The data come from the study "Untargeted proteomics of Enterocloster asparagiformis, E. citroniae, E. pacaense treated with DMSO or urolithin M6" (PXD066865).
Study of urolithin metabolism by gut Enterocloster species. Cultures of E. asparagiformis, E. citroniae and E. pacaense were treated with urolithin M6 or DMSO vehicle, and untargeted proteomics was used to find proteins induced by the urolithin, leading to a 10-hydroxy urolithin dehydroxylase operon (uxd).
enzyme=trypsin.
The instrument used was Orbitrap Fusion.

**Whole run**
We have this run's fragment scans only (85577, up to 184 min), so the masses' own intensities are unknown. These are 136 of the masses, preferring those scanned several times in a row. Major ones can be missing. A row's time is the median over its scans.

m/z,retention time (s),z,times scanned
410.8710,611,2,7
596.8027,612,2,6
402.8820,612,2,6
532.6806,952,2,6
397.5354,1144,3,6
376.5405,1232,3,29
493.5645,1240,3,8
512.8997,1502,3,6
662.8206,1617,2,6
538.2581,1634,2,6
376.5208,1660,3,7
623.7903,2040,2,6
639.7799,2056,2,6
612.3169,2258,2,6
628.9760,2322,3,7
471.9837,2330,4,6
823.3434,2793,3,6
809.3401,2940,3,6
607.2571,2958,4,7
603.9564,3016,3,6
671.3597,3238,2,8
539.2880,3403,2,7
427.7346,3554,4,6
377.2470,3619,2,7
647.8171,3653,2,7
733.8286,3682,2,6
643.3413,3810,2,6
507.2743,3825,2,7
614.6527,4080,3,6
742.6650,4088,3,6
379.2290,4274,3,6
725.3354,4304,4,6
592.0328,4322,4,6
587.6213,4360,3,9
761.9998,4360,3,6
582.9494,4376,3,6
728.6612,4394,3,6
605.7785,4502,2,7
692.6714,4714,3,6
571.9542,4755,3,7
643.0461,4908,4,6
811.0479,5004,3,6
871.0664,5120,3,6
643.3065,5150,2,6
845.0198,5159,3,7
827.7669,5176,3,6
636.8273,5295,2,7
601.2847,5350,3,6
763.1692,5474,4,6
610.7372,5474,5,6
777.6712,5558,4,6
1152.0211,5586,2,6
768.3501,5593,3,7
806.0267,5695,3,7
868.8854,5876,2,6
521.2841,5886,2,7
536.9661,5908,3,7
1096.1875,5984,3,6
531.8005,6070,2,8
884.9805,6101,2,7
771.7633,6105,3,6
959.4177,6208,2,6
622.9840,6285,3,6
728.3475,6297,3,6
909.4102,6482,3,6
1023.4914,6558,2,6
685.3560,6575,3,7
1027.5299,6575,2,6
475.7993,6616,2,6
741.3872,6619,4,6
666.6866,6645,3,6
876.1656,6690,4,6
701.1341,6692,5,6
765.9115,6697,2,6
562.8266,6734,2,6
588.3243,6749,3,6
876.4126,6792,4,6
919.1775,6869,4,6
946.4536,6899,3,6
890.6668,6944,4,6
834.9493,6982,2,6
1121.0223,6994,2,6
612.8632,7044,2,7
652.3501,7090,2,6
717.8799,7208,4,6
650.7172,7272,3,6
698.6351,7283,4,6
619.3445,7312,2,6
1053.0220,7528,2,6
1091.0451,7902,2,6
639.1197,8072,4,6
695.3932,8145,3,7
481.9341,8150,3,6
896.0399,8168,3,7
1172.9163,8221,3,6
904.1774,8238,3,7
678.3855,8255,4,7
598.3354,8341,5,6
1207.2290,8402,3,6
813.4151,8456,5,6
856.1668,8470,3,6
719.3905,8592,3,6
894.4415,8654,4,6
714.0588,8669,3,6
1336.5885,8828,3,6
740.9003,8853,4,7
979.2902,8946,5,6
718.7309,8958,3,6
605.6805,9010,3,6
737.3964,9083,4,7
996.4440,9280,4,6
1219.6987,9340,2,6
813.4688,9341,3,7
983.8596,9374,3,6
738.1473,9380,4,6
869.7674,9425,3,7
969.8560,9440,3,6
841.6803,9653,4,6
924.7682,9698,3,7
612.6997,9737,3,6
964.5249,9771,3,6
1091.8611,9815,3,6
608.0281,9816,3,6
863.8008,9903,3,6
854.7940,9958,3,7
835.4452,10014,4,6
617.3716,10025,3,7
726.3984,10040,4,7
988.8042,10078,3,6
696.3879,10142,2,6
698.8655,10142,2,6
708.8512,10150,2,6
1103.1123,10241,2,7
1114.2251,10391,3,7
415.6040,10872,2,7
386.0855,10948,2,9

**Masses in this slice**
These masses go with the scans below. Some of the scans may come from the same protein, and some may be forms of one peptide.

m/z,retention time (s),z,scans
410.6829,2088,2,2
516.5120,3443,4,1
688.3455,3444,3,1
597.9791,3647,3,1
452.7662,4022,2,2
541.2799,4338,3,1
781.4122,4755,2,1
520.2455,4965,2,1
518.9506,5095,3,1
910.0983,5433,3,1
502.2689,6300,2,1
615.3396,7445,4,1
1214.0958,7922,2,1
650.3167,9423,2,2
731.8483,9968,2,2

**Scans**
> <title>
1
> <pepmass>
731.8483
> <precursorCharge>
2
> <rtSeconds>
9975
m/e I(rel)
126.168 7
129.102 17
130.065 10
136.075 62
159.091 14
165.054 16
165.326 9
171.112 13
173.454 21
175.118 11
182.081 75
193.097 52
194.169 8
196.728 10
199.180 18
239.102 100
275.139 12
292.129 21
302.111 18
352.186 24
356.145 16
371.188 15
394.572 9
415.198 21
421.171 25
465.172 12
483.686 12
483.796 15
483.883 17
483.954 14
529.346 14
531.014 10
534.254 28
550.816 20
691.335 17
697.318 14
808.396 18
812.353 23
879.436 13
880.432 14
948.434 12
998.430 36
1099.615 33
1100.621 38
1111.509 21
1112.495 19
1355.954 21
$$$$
Match: YQELYDWLIGY - 99%
Source protein: Glycogen synthase (glgA, A0ABV2FST3, Enterocloster citroniae)
Peak assignments: 136.075 [Imm-Y]; 159.091 [Imm-W]; 171.112 [IG internal]; 182.081 [y_1]; 239.102 [y_2]; 292.129 [b_2]; 302.111 [DW internal]; 352.186 [y_3]; 415.198 [DWL internal]; 421.171 [b_3]; 534.254 [b_4]; 697.318 [b_5]; 812.353 [b_6]; 998.430 [b_7]; 1111.509 [b_8]

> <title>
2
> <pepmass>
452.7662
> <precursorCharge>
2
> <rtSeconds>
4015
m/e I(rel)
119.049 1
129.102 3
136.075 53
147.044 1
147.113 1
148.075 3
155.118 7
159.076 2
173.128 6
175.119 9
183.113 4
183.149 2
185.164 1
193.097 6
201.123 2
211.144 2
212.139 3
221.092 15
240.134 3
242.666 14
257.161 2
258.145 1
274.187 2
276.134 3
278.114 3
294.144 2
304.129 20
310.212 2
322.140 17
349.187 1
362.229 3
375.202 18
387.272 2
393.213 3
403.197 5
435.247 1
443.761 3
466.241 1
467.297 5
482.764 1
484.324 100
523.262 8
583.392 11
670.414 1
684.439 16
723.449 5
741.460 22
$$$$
Match: YGTVPIVR - 99%
Source protein: Glycogen synthase (glgA, A0ABV2FST3, Enterocloster citroniae)
Peak assignments: 136.075 [Imm-Y]; 159.076 [GT internal]; 173.128 [TV-CO internal]; 175.119 [y_1]; 183.113 [TV-H2O internal]; 183.149 [PI-CO internal]; 193.097 [a_2]; 201.123 [TV internal]; 211.144 [PI internal]; 221.092 [b_2]; 240.134 [GTV-H2O internal]; 242.666 [y_4²⁺]; 257.161 [y_2-NH3]; 258.145 [GTV internal]; 274.187 [y_2]; 294.144 [a_3]; 304.129 [b_3-H2O]; 310.212 [VPI internal]; 322.140 [b_3]; 362.229 [y_7-H2O²⁺]; 387.272 [y_3]; 403.197 [b_4-H2O]; 443.761 [precursor-H2O²⁺]; 467.297 [y_4-NH3]; 484.324 [y_4]; 583.392 [y_5]; 684.439 [y_6]; 723.449 [y_7-H2O]; 741.460 [y_7]

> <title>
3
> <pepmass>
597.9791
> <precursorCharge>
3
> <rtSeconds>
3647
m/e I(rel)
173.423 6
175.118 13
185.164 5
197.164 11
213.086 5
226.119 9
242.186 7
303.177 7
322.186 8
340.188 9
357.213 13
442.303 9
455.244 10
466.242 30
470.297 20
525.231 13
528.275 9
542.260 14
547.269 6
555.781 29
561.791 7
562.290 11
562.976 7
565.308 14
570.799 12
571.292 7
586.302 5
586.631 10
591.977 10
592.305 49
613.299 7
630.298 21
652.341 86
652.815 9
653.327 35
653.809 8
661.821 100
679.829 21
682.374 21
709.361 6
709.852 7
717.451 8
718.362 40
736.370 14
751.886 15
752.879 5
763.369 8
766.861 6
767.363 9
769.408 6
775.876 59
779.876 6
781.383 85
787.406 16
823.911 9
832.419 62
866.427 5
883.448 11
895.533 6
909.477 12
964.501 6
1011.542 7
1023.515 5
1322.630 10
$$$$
Match: KLDLPDSNKESVYQR - 99%
Source protein: Protein HflC (CLOSTASPAR_04478, C0D5D2, [Clostridium] asparagiforme)
Peak assignments: 175.118 [y_1]; 213.086 [PD internal]; 242.186 [b_2]; 303.177 [y_2]; 340.188 [b_3-NH3]; 357.213 [b_3]; 442.303 [a_4]; 455.244 [y_7²⁺]; 466.242 [y_3]; 470.297 [b_4]; 542.260 [PDSNK internal]; 547.269 [y_9-NH3²⁺]; 555.781 [y_9²⁺]; 561.791 [b_10-H2O²⁺]; 562.290 [b_10-NH3²⁺]; 565.308 [y_4]; 570.799 [b_10²⁺]; 591.977 [precursor-H2O³⁺]; 592.305 [precursor-NH3³⁺]; 613.299 [y_10²⁺]; 652.341 [y_5]; 652.815 [y_11-H2O²⁺]; 661.821 [y_11²⁺]; 682.374 [b_6]; 709.361 [y_12-H2O²⁺]; 709.852 [y_12-NH3²⁺]; 718.362 [y_12²⁺]; 736.370 [b_13-H2O²⁺]; 763.369 [y_6-H2O]; 766.861 [y_13-H2O²⁺]; 767.363 [y_13-NH3²⁺]; 769.408 [b_7]; 775.876 [y_13²⁺]; 781.383 [y_6]; 823.911 [y_14-NH3²⁺]; 832.419 [y_14²⁺]; 866.427 [b_8-NH3]; 883.448 [b_8]; 909.477 [y_7]; 1011.542 [b_9]; 1023.515 [y_8]; 1322.630 [y_11]

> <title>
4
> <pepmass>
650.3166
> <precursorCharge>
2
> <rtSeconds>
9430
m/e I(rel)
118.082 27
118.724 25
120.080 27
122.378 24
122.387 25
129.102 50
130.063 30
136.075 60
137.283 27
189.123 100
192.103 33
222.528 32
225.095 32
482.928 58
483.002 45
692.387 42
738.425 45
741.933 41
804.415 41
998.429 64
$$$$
Match: YQELYDWLIG - 60%
Source protein: Glycogen synthase (glgA, A0ABV2FST3, Enterocloster citroniae), if the peptide is right
Peak assignments: 136.075 [Imm-Y]; 189.123 [y_2]; 998.429 [b_7]

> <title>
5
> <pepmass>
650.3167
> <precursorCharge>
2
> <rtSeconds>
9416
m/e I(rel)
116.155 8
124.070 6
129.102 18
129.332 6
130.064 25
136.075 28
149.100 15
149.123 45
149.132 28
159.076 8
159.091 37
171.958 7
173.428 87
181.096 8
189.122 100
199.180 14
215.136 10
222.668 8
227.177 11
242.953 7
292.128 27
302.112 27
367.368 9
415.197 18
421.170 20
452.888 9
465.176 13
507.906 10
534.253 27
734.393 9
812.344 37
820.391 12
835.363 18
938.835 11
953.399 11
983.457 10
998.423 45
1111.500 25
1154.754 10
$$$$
Compared with scan 1, this peptide measures about 163.06 Da lighter. Shared peaks include that scan's b_2, b_3, b_4, b_6, b_7 and b_8. Shifted by that mass: scan 1's y_3 to 189.122 (y_2 here).
Match: YQELYDWLIG - 99%
Source protein: Glycogen synthase (glgA, A0ABV2FST3, Enterocloster citroniae)
Peak assignments: 136.075 [Imm-Y]; 159.091 [Imm-W]; 189.122 [y_2]; 199.180 [LI-CO internal]; 227.177 [LI internal]; 292.128 [b_2]; 302.112 [DW internal]; 415.197 [DWL internal]; 421.170 [b_3]; 465.176 [YDW internal]; 534.253 [b_4]; 812.344 [b_6]; 998.423 [b_7]; 1111.500 [b_8]

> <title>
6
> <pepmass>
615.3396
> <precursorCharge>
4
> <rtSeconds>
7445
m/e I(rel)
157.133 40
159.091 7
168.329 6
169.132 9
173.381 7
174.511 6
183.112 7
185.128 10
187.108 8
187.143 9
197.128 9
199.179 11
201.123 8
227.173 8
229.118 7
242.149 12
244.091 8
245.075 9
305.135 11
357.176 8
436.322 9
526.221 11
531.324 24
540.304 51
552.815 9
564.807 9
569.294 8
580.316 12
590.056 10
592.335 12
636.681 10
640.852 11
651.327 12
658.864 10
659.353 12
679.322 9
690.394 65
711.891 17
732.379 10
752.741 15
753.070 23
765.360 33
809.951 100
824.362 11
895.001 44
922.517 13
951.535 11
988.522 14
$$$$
Match: ALQDELGLPVDEKKFMIGIVSR - 90%
Source protein: Glycogen synthase (glgA, A0ABV2FST3, Enterocloster citroniae)
Peak assignments: 157.133 [a_2]; 169.132 [PV-CO internal]; 185.128 [b_2]; 187.108 [VS internal]; 197.128 [PV internal]; 242.149 [LQ internal]; 244.091 [QD internal]; 245.075 [DE internal]; 357.176 [LQD internal]; 531.324 [y_5]; 540.304 [y_14³⁺]; 569.294 [PVDEK internal]; 711.891 [y_12²⁺]; 809.951 [y_14²⁺]; 895.001 [y_16²⁺]; 922.517 [y_8]

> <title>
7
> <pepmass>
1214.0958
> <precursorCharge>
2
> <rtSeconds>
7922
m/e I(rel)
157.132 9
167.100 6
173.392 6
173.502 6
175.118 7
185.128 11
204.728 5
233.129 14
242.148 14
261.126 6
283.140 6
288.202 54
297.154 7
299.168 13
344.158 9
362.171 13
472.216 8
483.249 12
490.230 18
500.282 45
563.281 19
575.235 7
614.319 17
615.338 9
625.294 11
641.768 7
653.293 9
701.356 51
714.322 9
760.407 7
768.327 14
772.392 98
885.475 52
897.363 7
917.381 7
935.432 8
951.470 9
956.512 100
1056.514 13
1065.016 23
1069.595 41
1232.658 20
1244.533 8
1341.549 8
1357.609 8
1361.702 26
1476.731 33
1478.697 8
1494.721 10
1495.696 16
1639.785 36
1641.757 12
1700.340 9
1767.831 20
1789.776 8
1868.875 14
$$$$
Match: ALNPYTQYDEYIALASNPDLR - 99%
Source protein: Mannitol dehydrogenase domain protein (CLOSTASPAR_06706, C0DBP9, [Clostridium] asparagiforme)
Peak assignments: 157.132 [a_2]; 175.118 [y_1]; 185.128 [b_2]; 288.202 [y_2]; 299.168 [b_3]; 344.158 [PYT-H2O internal]; 362.171 [PYT internal]; 483.249 [y_4-NH3]; 490.230 [PYTQ internal]; 500.282 [y_4]; 614.319 [y_5]; 653.293 [PYTQY internal]; 701.356 [y_6]; 772.392 [y_7]; 885.475 [y_8]; 956.512 [y_9]; 1065.016 [y_18²⁺]; 1069.595 [y_10]; 1232.658 [y_11]; 1341.549 [b_11-NH3]; 1361.702 [y_12]; 1476.731 [y_13]; 1639.785 [y_14]; 1767.831 [y_15]

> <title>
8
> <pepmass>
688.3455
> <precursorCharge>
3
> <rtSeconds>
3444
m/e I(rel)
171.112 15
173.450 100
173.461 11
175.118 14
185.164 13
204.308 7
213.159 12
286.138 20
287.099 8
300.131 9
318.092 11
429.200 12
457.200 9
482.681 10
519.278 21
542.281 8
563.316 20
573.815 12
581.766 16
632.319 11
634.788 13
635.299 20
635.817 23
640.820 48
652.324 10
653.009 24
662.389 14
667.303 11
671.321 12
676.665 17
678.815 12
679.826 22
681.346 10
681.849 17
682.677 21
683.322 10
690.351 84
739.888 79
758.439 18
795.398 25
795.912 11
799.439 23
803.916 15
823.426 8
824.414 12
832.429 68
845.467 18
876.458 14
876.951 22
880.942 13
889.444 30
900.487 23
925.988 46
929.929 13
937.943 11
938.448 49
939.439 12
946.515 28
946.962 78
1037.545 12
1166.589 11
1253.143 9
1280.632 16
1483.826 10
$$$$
Match: GIDNGQVVNEHTHVTSISR - 99%
Source protein: Mannitol dehydrogenase domain protein (CLOSTASPAR_06706, C0DBP9, [Clostridium] asparagiforme)
Peak assignments: 171.112 [b_2]; 175.118 [y_1]; 286.138 [b_3]; 287.099 [DNG internal]; 300.131 [NGQ internal]; 457.200 [b_5]; 519.278 [y_9²⁺]; 563.316 [y_5]; 640.820 [y_11²⁺]; 662.389 [y_6]; 667.303 [b_7-NH3]; 681.346 [y_12-H2O²⁺]; 681.849 [y_12-NH3²⁺]; 682.677 [precursor-NH3³⁺]; 690.351 [y_12²⁺]; 739.888 [y_13²⁺]; 795.398 [y_14-NH3²⁺]; 799.439 [y_7]; 803.916 [y_14²⁺]; 823.426 [y_15-H2O²⁺]; 832.429 [y_15²⁺]; 880.942 [y_16-NH3²⁺]; 889.444 [y_16²⁺]; 900.487 [y_8]; 938.448 [y_17-NH3²⁺]; 946.962 [y_17²⁺]; 1037.545 [y_9]; 1166.589 [y_10]; 1280.632 [y_11]

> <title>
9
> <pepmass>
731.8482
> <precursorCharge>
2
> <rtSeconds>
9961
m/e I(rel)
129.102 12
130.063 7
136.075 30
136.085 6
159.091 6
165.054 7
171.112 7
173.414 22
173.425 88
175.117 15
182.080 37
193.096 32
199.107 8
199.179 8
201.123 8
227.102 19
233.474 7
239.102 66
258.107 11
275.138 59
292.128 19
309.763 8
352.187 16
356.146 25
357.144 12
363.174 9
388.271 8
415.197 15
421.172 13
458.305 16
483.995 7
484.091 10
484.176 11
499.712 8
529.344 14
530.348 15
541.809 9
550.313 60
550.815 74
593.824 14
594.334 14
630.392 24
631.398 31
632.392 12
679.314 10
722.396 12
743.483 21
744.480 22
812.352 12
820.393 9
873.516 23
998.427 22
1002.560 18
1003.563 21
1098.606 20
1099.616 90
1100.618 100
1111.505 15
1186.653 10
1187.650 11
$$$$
Same precursor as scan 1 and at about the same time. The peaks in common include scan 1's b_2, b_3, b_6, b_7, b_8, y_1, y_2 and y_3.
Match: YQELYDWLIGY - 99%
Source protein: Glycogen synthase (glgA, A0ABV2FST3, Enterocloster citroniae)
Peak assignments: 136.075 [Imm-Y]; 159.091 [Imm-W]; 182.080 [y_1]; 239.102 [y_2]; 292.128 [b_2]; 352.187 [y_3]; 421.172 [b_3]; 679.314 [b_5-H2O]; 812.352 [b_6]; 998.427 [b_7]; 1111.505 [b_8]

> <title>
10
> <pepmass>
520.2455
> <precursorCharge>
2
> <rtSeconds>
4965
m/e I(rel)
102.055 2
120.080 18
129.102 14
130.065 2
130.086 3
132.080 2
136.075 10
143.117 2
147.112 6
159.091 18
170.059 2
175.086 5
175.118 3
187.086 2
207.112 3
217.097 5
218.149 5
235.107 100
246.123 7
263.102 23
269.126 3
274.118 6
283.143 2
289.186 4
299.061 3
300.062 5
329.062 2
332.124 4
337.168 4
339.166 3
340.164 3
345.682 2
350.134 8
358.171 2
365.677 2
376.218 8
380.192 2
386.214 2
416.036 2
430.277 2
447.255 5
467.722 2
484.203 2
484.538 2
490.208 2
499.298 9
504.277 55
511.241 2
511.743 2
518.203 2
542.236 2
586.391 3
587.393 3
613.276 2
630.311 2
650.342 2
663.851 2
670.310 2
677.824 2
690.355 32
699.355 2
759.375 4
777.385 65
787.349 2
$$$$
Match: DFSWGASAAK - 99%
Source protein: Glycogen synthase (glgA, A0ABV2FST3, Enterocloster citroniae)
Peak assignments: 120.080 [Imm-F]; 129.102 [y_1-H2O]; 130.086 [y_1-NH3]; 147.112 [y_1]; 159.091 [Imm-W]; 218.149 [y_2]; 235.107 [a_2]; 246.123 [SW-CO internal]; 263.102 [b_2]; 274.118 [SW internal]; 289.186 [y_3]; 332.124 [b_3-H2O]; 337.168 [y_7-NH3²⁺]; 345.682 [y_7²⁺]; 350.134 [b_3]; 376.218 [y_4]; 380.192 [y_8-H2O²⁺]; 447.255 [y_5]; 504.277 [y_6]; 511.241 [precursor-H2O²⁺]; 511.743 [precursor-H2O²⁺ isotope]; 518.203 [b_4-H2O]; 690.355 [y_7]; 759.375 [y_8-H2O]; 777.385 [y_8]

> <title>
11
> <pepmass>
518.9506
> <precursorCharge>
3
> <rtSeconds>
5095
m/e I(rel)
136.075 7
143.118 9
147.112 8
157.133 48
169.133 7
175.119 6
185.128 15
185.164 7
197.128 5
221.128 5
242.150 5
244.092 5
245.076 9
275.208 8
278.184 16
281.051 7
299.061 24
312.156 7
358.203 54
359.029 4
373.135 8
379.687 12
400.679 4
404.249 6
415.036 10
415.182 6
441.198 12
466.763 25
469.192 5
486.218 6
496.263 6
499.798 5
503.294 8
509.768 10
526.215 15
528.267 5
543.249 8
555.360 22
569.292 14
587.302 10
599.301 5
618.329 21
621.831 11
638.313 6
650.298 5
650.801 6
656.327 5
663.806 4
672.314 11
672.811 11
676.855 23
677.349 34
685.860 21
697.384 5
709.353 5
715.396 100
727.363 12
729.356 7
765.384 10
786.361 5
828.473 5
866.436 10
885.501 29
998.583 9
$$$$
Match: ALQDELGLPVDEKK - 99%
Source protein: Glycogen synthase (glgA, A0ABV2FST3, Enterocloster citroniae)
Peak assignments: 147.112 [y_1]; 157.133 [a_2]; 169.133 [PV-CO internal]; 185.128 [b_2]; 197.128 [PV internal]; 242.150 [LQ internal]; 244.092 [QD internal]; 245.076 [DE internal]; 275.208 [y_2]; 312.156 [PVD internal]; 358.203 [y_6²⁺]; 373.135 [QDE internal]; 404.249 [y_3]; 415.182 [DELG internal]; 441.198 [PVDE internal]; 486.218 [LQDE internal]; 499.798 [y_9²⁺]; 569.292 [PVDEK internal]; 621.831 [y_11²⁺]; 676.855 [y_12-H2O²⁺]; 677.349 [y_12-NH3²⁺]; 685.860 [y_12²⁺]; 697.384 [y_6-H2O]; 709.353 [b_7-H2O]; 715.396 [y_6]; 727.363 [b_7]; 828.473 [y_7]; 885.501 [y_8]; 998.583 [y_9]

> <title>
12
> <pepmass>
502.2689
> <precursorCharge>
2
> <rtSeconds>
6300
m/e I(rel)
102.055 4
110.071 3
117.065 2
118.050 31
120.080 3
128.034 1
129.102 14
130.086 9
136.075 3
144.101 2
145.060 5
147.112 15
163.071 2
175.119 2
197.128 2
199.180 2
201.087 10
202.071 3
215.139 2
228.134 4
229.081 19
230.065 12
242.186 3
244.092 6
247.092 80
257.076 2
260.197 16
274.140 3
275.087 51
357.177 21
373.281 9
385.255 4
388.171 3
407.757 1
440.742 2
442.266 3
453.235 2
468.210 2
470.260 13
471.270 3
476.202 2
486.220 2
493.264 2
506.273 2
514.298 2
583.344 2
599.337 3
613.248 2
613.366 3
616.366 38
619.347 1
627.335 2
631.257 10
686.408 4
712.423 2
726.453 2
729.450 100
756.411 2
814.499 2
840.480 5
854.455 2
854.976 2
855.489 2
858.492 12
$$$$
Match: DASVEEILK - 55%
Source protein: Mannitol dehydrogenase domain protein (CLOSTASPAR_06706, C0DBP9, [Clostridium] asparagiforme), if the peptide is right
Peak assignments: 102.055 [Imm-E]; 129.102 [y_1-H2O]; 130.086 [y_1-NH3]; 147.112 [y_1]; 242.186 [y_2-H2O]; 260.197 [y_2]; 373.281 [y_3]; 493.264 [precursor-H2O²⁺]; 613.248 [b_6-H2O]; 613.366 [y_5-H2O]; 631.257 [b_6]; 712.423 [y_6-H2O]

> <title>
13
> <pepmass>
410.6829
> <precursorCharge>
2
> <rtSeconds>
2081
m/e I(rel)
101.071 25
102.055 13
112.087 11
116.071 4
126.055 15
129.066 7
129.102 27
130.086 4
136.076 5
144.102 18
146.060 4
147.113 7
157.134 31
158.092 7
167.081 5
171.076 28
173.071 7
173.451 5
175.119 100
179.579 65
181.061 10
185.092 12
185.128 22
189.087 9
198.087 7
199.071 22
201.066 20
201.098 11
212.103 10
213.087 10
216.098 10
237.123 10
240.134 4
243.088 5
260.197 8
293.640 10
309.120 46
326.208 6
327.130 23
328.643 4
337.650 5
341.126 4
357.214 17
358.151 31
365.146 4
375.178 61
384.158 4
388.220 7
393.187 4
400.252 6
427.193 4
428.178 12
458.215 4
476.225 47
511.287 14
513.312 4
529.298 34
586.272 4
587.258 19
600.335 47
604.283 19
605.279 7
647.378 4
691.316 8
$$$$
Match: none found

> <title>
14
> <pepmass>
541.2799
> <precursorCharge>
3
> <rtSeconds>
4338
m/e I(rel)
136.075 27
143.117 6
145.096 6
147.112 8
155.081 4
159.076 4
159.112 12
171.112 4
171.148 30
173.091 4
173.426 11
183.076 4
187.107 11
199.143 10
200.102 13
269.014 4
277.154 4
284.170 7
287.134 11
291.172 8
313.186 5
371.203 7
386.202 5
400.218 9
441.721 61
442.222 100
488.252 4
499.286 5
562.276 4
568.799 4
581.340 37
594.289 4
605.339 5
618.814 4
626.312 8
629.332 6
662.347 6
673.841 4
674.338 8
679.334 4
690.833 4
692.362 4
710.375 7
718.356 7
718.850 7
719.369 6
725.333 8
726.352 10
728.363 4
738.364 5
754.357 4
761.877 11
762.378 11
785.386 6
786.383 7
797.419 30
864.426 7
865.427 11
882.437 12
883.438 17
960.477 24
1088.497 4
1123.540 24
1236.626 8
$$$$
Match: VSAQIYYSEPLSHK - 99%
Source protein: Glycogen synthase (glgA, A0ABV2FST3, Enterocloster citroniae)
Peak assignments: 136.075 [Imm-Y]; 147.112 [y_1]; 159.112 [a_2]; 187.107 [b_2]; 284.170 [y_2]; 287.134 [SAQ internal]; 291.172 [y_5²⁺]; 313.186 [AQI internal]; 371.203 [y_3]; 386.202 [b_4]; 400.218 [SAQI internal]; 499.286 [b_5]; 562.276 [y_9²⁺]; 581.340 [y_5]; 618.814 [y_10²⁺]; 662.347 [b_6]; 673.841 [y_11-H2O²⁺]; 674.338 [y_11-NH3²⁺]; 692.362 [y_6-H2O]; 710.375 [y_6]; 718.356 [y_12²⁺]; 738.364 [b_13²⁺]; 761.877 [y_13²⁺]; 762.378 [y_13²⁺ isotope]; 797.419 [y_7]; 960.477 [y_8]; 1123.540 [y_9]; 1236.626 [y_10]

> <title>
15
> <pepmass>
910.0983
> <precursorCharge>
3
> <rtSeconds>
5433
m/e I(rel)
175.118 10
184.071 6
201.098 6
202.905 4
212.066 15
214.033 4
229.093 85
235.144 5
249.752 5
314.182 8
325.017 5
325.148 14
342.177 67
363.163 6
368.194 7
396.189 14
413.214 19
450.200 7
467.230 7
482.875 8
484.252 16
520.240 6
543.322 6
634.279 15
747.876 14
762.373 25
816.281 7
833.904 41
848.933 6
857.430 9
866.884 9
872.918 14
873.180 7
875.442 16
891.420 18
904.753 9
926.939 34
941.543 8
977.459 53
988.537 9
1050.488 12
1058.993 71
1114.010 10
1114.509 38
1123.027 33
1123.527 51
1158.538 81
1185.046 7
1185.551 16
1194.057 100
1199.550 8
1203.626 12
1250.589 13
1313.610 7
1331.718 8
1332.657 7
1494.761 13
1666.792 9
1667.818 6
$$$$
Match: NNIAAQYTADGDYQSQLIKNETDR - 99%
Source protein: Protein HflC (CLOSTASPAR_04478, C0D5D2, [Clostridium] asparagiforme)
Peak assignments: 175.118 [y_1]; 201.098 [a_2]; 212.066 [b_2-NH3]; 229.093 [b_2]; 314.182 [a_3]; 325.148 [b_3-NH3]; 342.177 [b_3]; 363.163 [AQY internal]; 396.189 [b_4-NH3]; 413.214 [b_4]; 467.230 [b_5-NH3]; 484.252 [b_5]; 520.240 [y_4]; 634.279 [y_5]; 747.876 [y_12²⁺]; 762.373 [y_6]; 833.904 [y_14²⁺]; 891.420 [y_15²⁺]; 926.939 [y_16²⁺]; 977.459 [y_17²⁺]; 988.537 [y_8]; 1050.488 [y_18-NH3²⁺]; 1058.993 [y_18²⁺]; 1114.010 [y_19-H2O²⁺]; 1114.509 [y_19-NH3²⁺]; 1123.027 [y_19²⁺]; 1123.527 [y_19²⁺ isotope]; 1158.538 [y_20²⁺]; 1185.046 [y_21-H2O²⁺]; 1185.551 [y_21-NH3²⁺]; 1194.057 [y_21²⁺]; 1203.626 [y_10]; 1250.589 [y_22²⁺]; 1494.761 [y_12]; 1666.792 [y_14]

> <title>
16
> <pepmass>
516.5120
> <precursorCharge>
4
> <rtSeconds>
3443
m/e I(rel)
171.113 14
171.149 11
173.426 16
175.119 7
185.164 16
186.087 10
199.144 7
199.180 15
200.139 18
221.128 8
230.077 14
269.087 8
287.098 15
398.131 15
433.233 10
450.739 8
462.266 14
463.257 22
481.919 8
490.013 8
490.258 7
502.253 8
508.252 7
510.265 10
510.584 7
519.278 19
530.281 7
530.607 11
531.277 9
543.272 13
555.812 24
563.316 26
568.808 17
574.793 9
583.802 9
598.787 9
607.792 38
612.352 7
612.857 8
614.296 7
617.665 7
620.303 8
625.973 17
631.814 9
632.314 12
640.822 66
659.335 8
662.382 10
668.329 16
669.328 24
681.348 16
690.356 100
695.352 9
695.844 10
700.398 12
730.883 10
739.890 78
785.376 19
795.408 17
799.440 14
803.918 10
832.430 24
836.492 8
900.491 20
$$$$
The same neutral mass as scan 8, at another charge and at about the same time. Shared peaks include scan 8's y_7, y_8, y_9²⁺, y_11²⁺, y_12²⁺, y_13²⁺, y_14²⁺ and y_15²⁺.
Match: GIDNGQVVNEHTHVTSISR - 99%
Source protein: Mannitol dehydrogenase domain protein (CLOSTASPAR_06706, C0DBP9, [Clostridium] asparagiforme)
Peak assignments: 171.113 [b_2]; 171.149 [VV-CO internal]; 175.119 [y_1]; 186.087 [GQ internal]; 199.144 [VV internal]; 230.077 [DN internal]; 287.098 [DNG internal]; 462.266 [y_4]; 502.253 [y_18⁴⁺]; 519.278 [y_9²⁺]; 563.316 [y_5]; 574.793 [y_10-H2O²⁺]; 583.802 [y_10²⁺]; 631.814 [y_11-H2O²⁺]; 632.314 [y_11-NH3²⁺]; 640.822 [y_11²⁺]; 662.382 [y_6]; 681.348 [y_12-H2O²⁺]; 690.356 [y_12²⁺]; 730.883 [y_13-H2O²⁺]; 739.890 [y_13²⁺]; 795.408 [y_14-NH3²⁺]; 799.440 [y_7]; 803.918 [y_14²⁺]; 832.430 [y_15²⁺]; 900.491 [y_8]

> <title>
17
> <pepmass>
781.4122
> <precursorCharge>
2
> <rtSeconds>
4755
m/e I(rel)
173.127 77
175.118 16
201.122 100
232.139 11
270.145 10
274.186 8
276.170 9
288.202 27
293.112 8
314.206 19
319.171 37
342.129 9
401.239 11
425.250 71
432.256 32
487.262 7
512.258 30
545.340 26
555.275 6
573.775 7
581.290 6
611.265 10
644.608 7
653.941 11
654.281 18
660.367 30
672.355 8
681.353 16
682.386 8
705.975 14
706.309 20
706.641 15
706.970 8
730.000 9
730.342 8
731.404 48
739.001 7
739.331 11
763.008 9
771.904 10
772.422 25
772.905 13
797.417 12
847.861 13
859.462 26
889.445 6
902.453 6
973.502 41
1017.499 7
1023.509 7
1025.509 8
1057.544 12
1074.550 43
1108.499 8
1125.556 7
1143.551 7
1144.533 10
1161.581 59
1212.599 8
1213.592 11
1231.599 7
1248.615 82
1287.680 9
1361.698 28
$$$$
Match: TVLSSTNQADIISGR - 99%
Source protein: Protein HflC (CLOSTASPAR_04478, C0D5D2, [Clostridium] asparagiforme)
Peak assignments: 173.127 [a_2]; 175.118 [y_1]; 201.122 [b_2]; 232.139 [y_2]; 314.206 [b_3]; 319.171 [y_3]; 401.239 [b_4]; 432.256 [y_4]; 545.340 [y_5]; 581.290 [y_11²⁺]; 660.367 [y_6]; 672.355 [y_13-H2O²⁺]; 681.353 [y_13²⁺]; 731.404 [y_7]; 772.905 [precursor-NH3²⁺]; 859.462 [y_8]; 902.453 [b_9]; 973.502 [y_9]; 1074.550 [y_10]; 1161.581 [y_11]; 1231.599 [y_12-NH3]; 1248.615 [y_12]; 1361.698 [y_13]

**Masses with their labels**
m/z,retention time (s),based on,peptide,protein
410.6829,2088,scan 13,unknown,-
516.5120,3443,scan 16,GIDNGQVVNEHTHVTSISR,Mannitol dehydrogenase domain protein (C0DBP9)
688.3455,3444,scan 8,GIDNGQVVNEHTHVTSISR,Mannitol dehydrogenase domain protein (C0DBP9)
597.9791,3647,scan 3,KLDLPDSNKESVYQR,Protein HflC (C0D5D2)
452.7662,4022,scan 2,YGTVPIVR,glgA
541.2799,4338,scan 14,VSAQIYYSEPLSHK,glgA
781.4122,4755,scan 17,TVLSSTNQADIISGR,Protein HflC (C0D5D2)
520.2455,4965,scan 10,DFSWGASAAK,glgA
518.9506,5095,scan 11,ALQDELGLPVDEKK,glgA
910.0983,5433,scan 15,NNIAAQYTADGDYQSQLIKNETDR,Protein HflC (C0D5D2)
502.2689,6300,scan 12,DASVEEILK (uncertain),"Mannitol dehydrogenase domain protein (C0DBP9), if the peptide is right"
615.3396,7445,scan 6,ALQDELGLPVDEKKFMIGIVSR,glgA
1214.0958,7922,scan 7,ALNPYTQYDEYIALASNPDLR,Mannitol dehydrogenase domain protein (C0DBP9)
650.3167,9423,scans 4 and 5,YQELYDWLIG,glgA
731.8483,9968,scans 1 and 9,YQELYDWLIGY,glgA

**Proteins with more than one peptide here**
- Scans 1, 2, 5, 6, 9, 10, 11 and 14: 7 peptides of Glycogen synthase (glgA, A0ABV2FST3, Enterocloster citroniae). These scans cover residues 283-304, 353-366, 393-400 and 461-481 of its 481 residues. Scan 4 may belong here too.
- Scans 3, 15 and 17: 3 peptides of Protein HflC (CLOSTASPAR_04478, C0D5D2, [Clostridium] asparagiforme). These scans cover residues 127-141, 171-185 and 191-214 of its 290 residues.
- Scans 7, 8 and 16: 2 peptides of Mannitol dehydrogenase domain protein (CLOSTASPAR_06706, C0DBP9, [Clostridium] asparagiforme). These scans cover residues 66-105 of its 446 residues. Scan 12 may belong here too.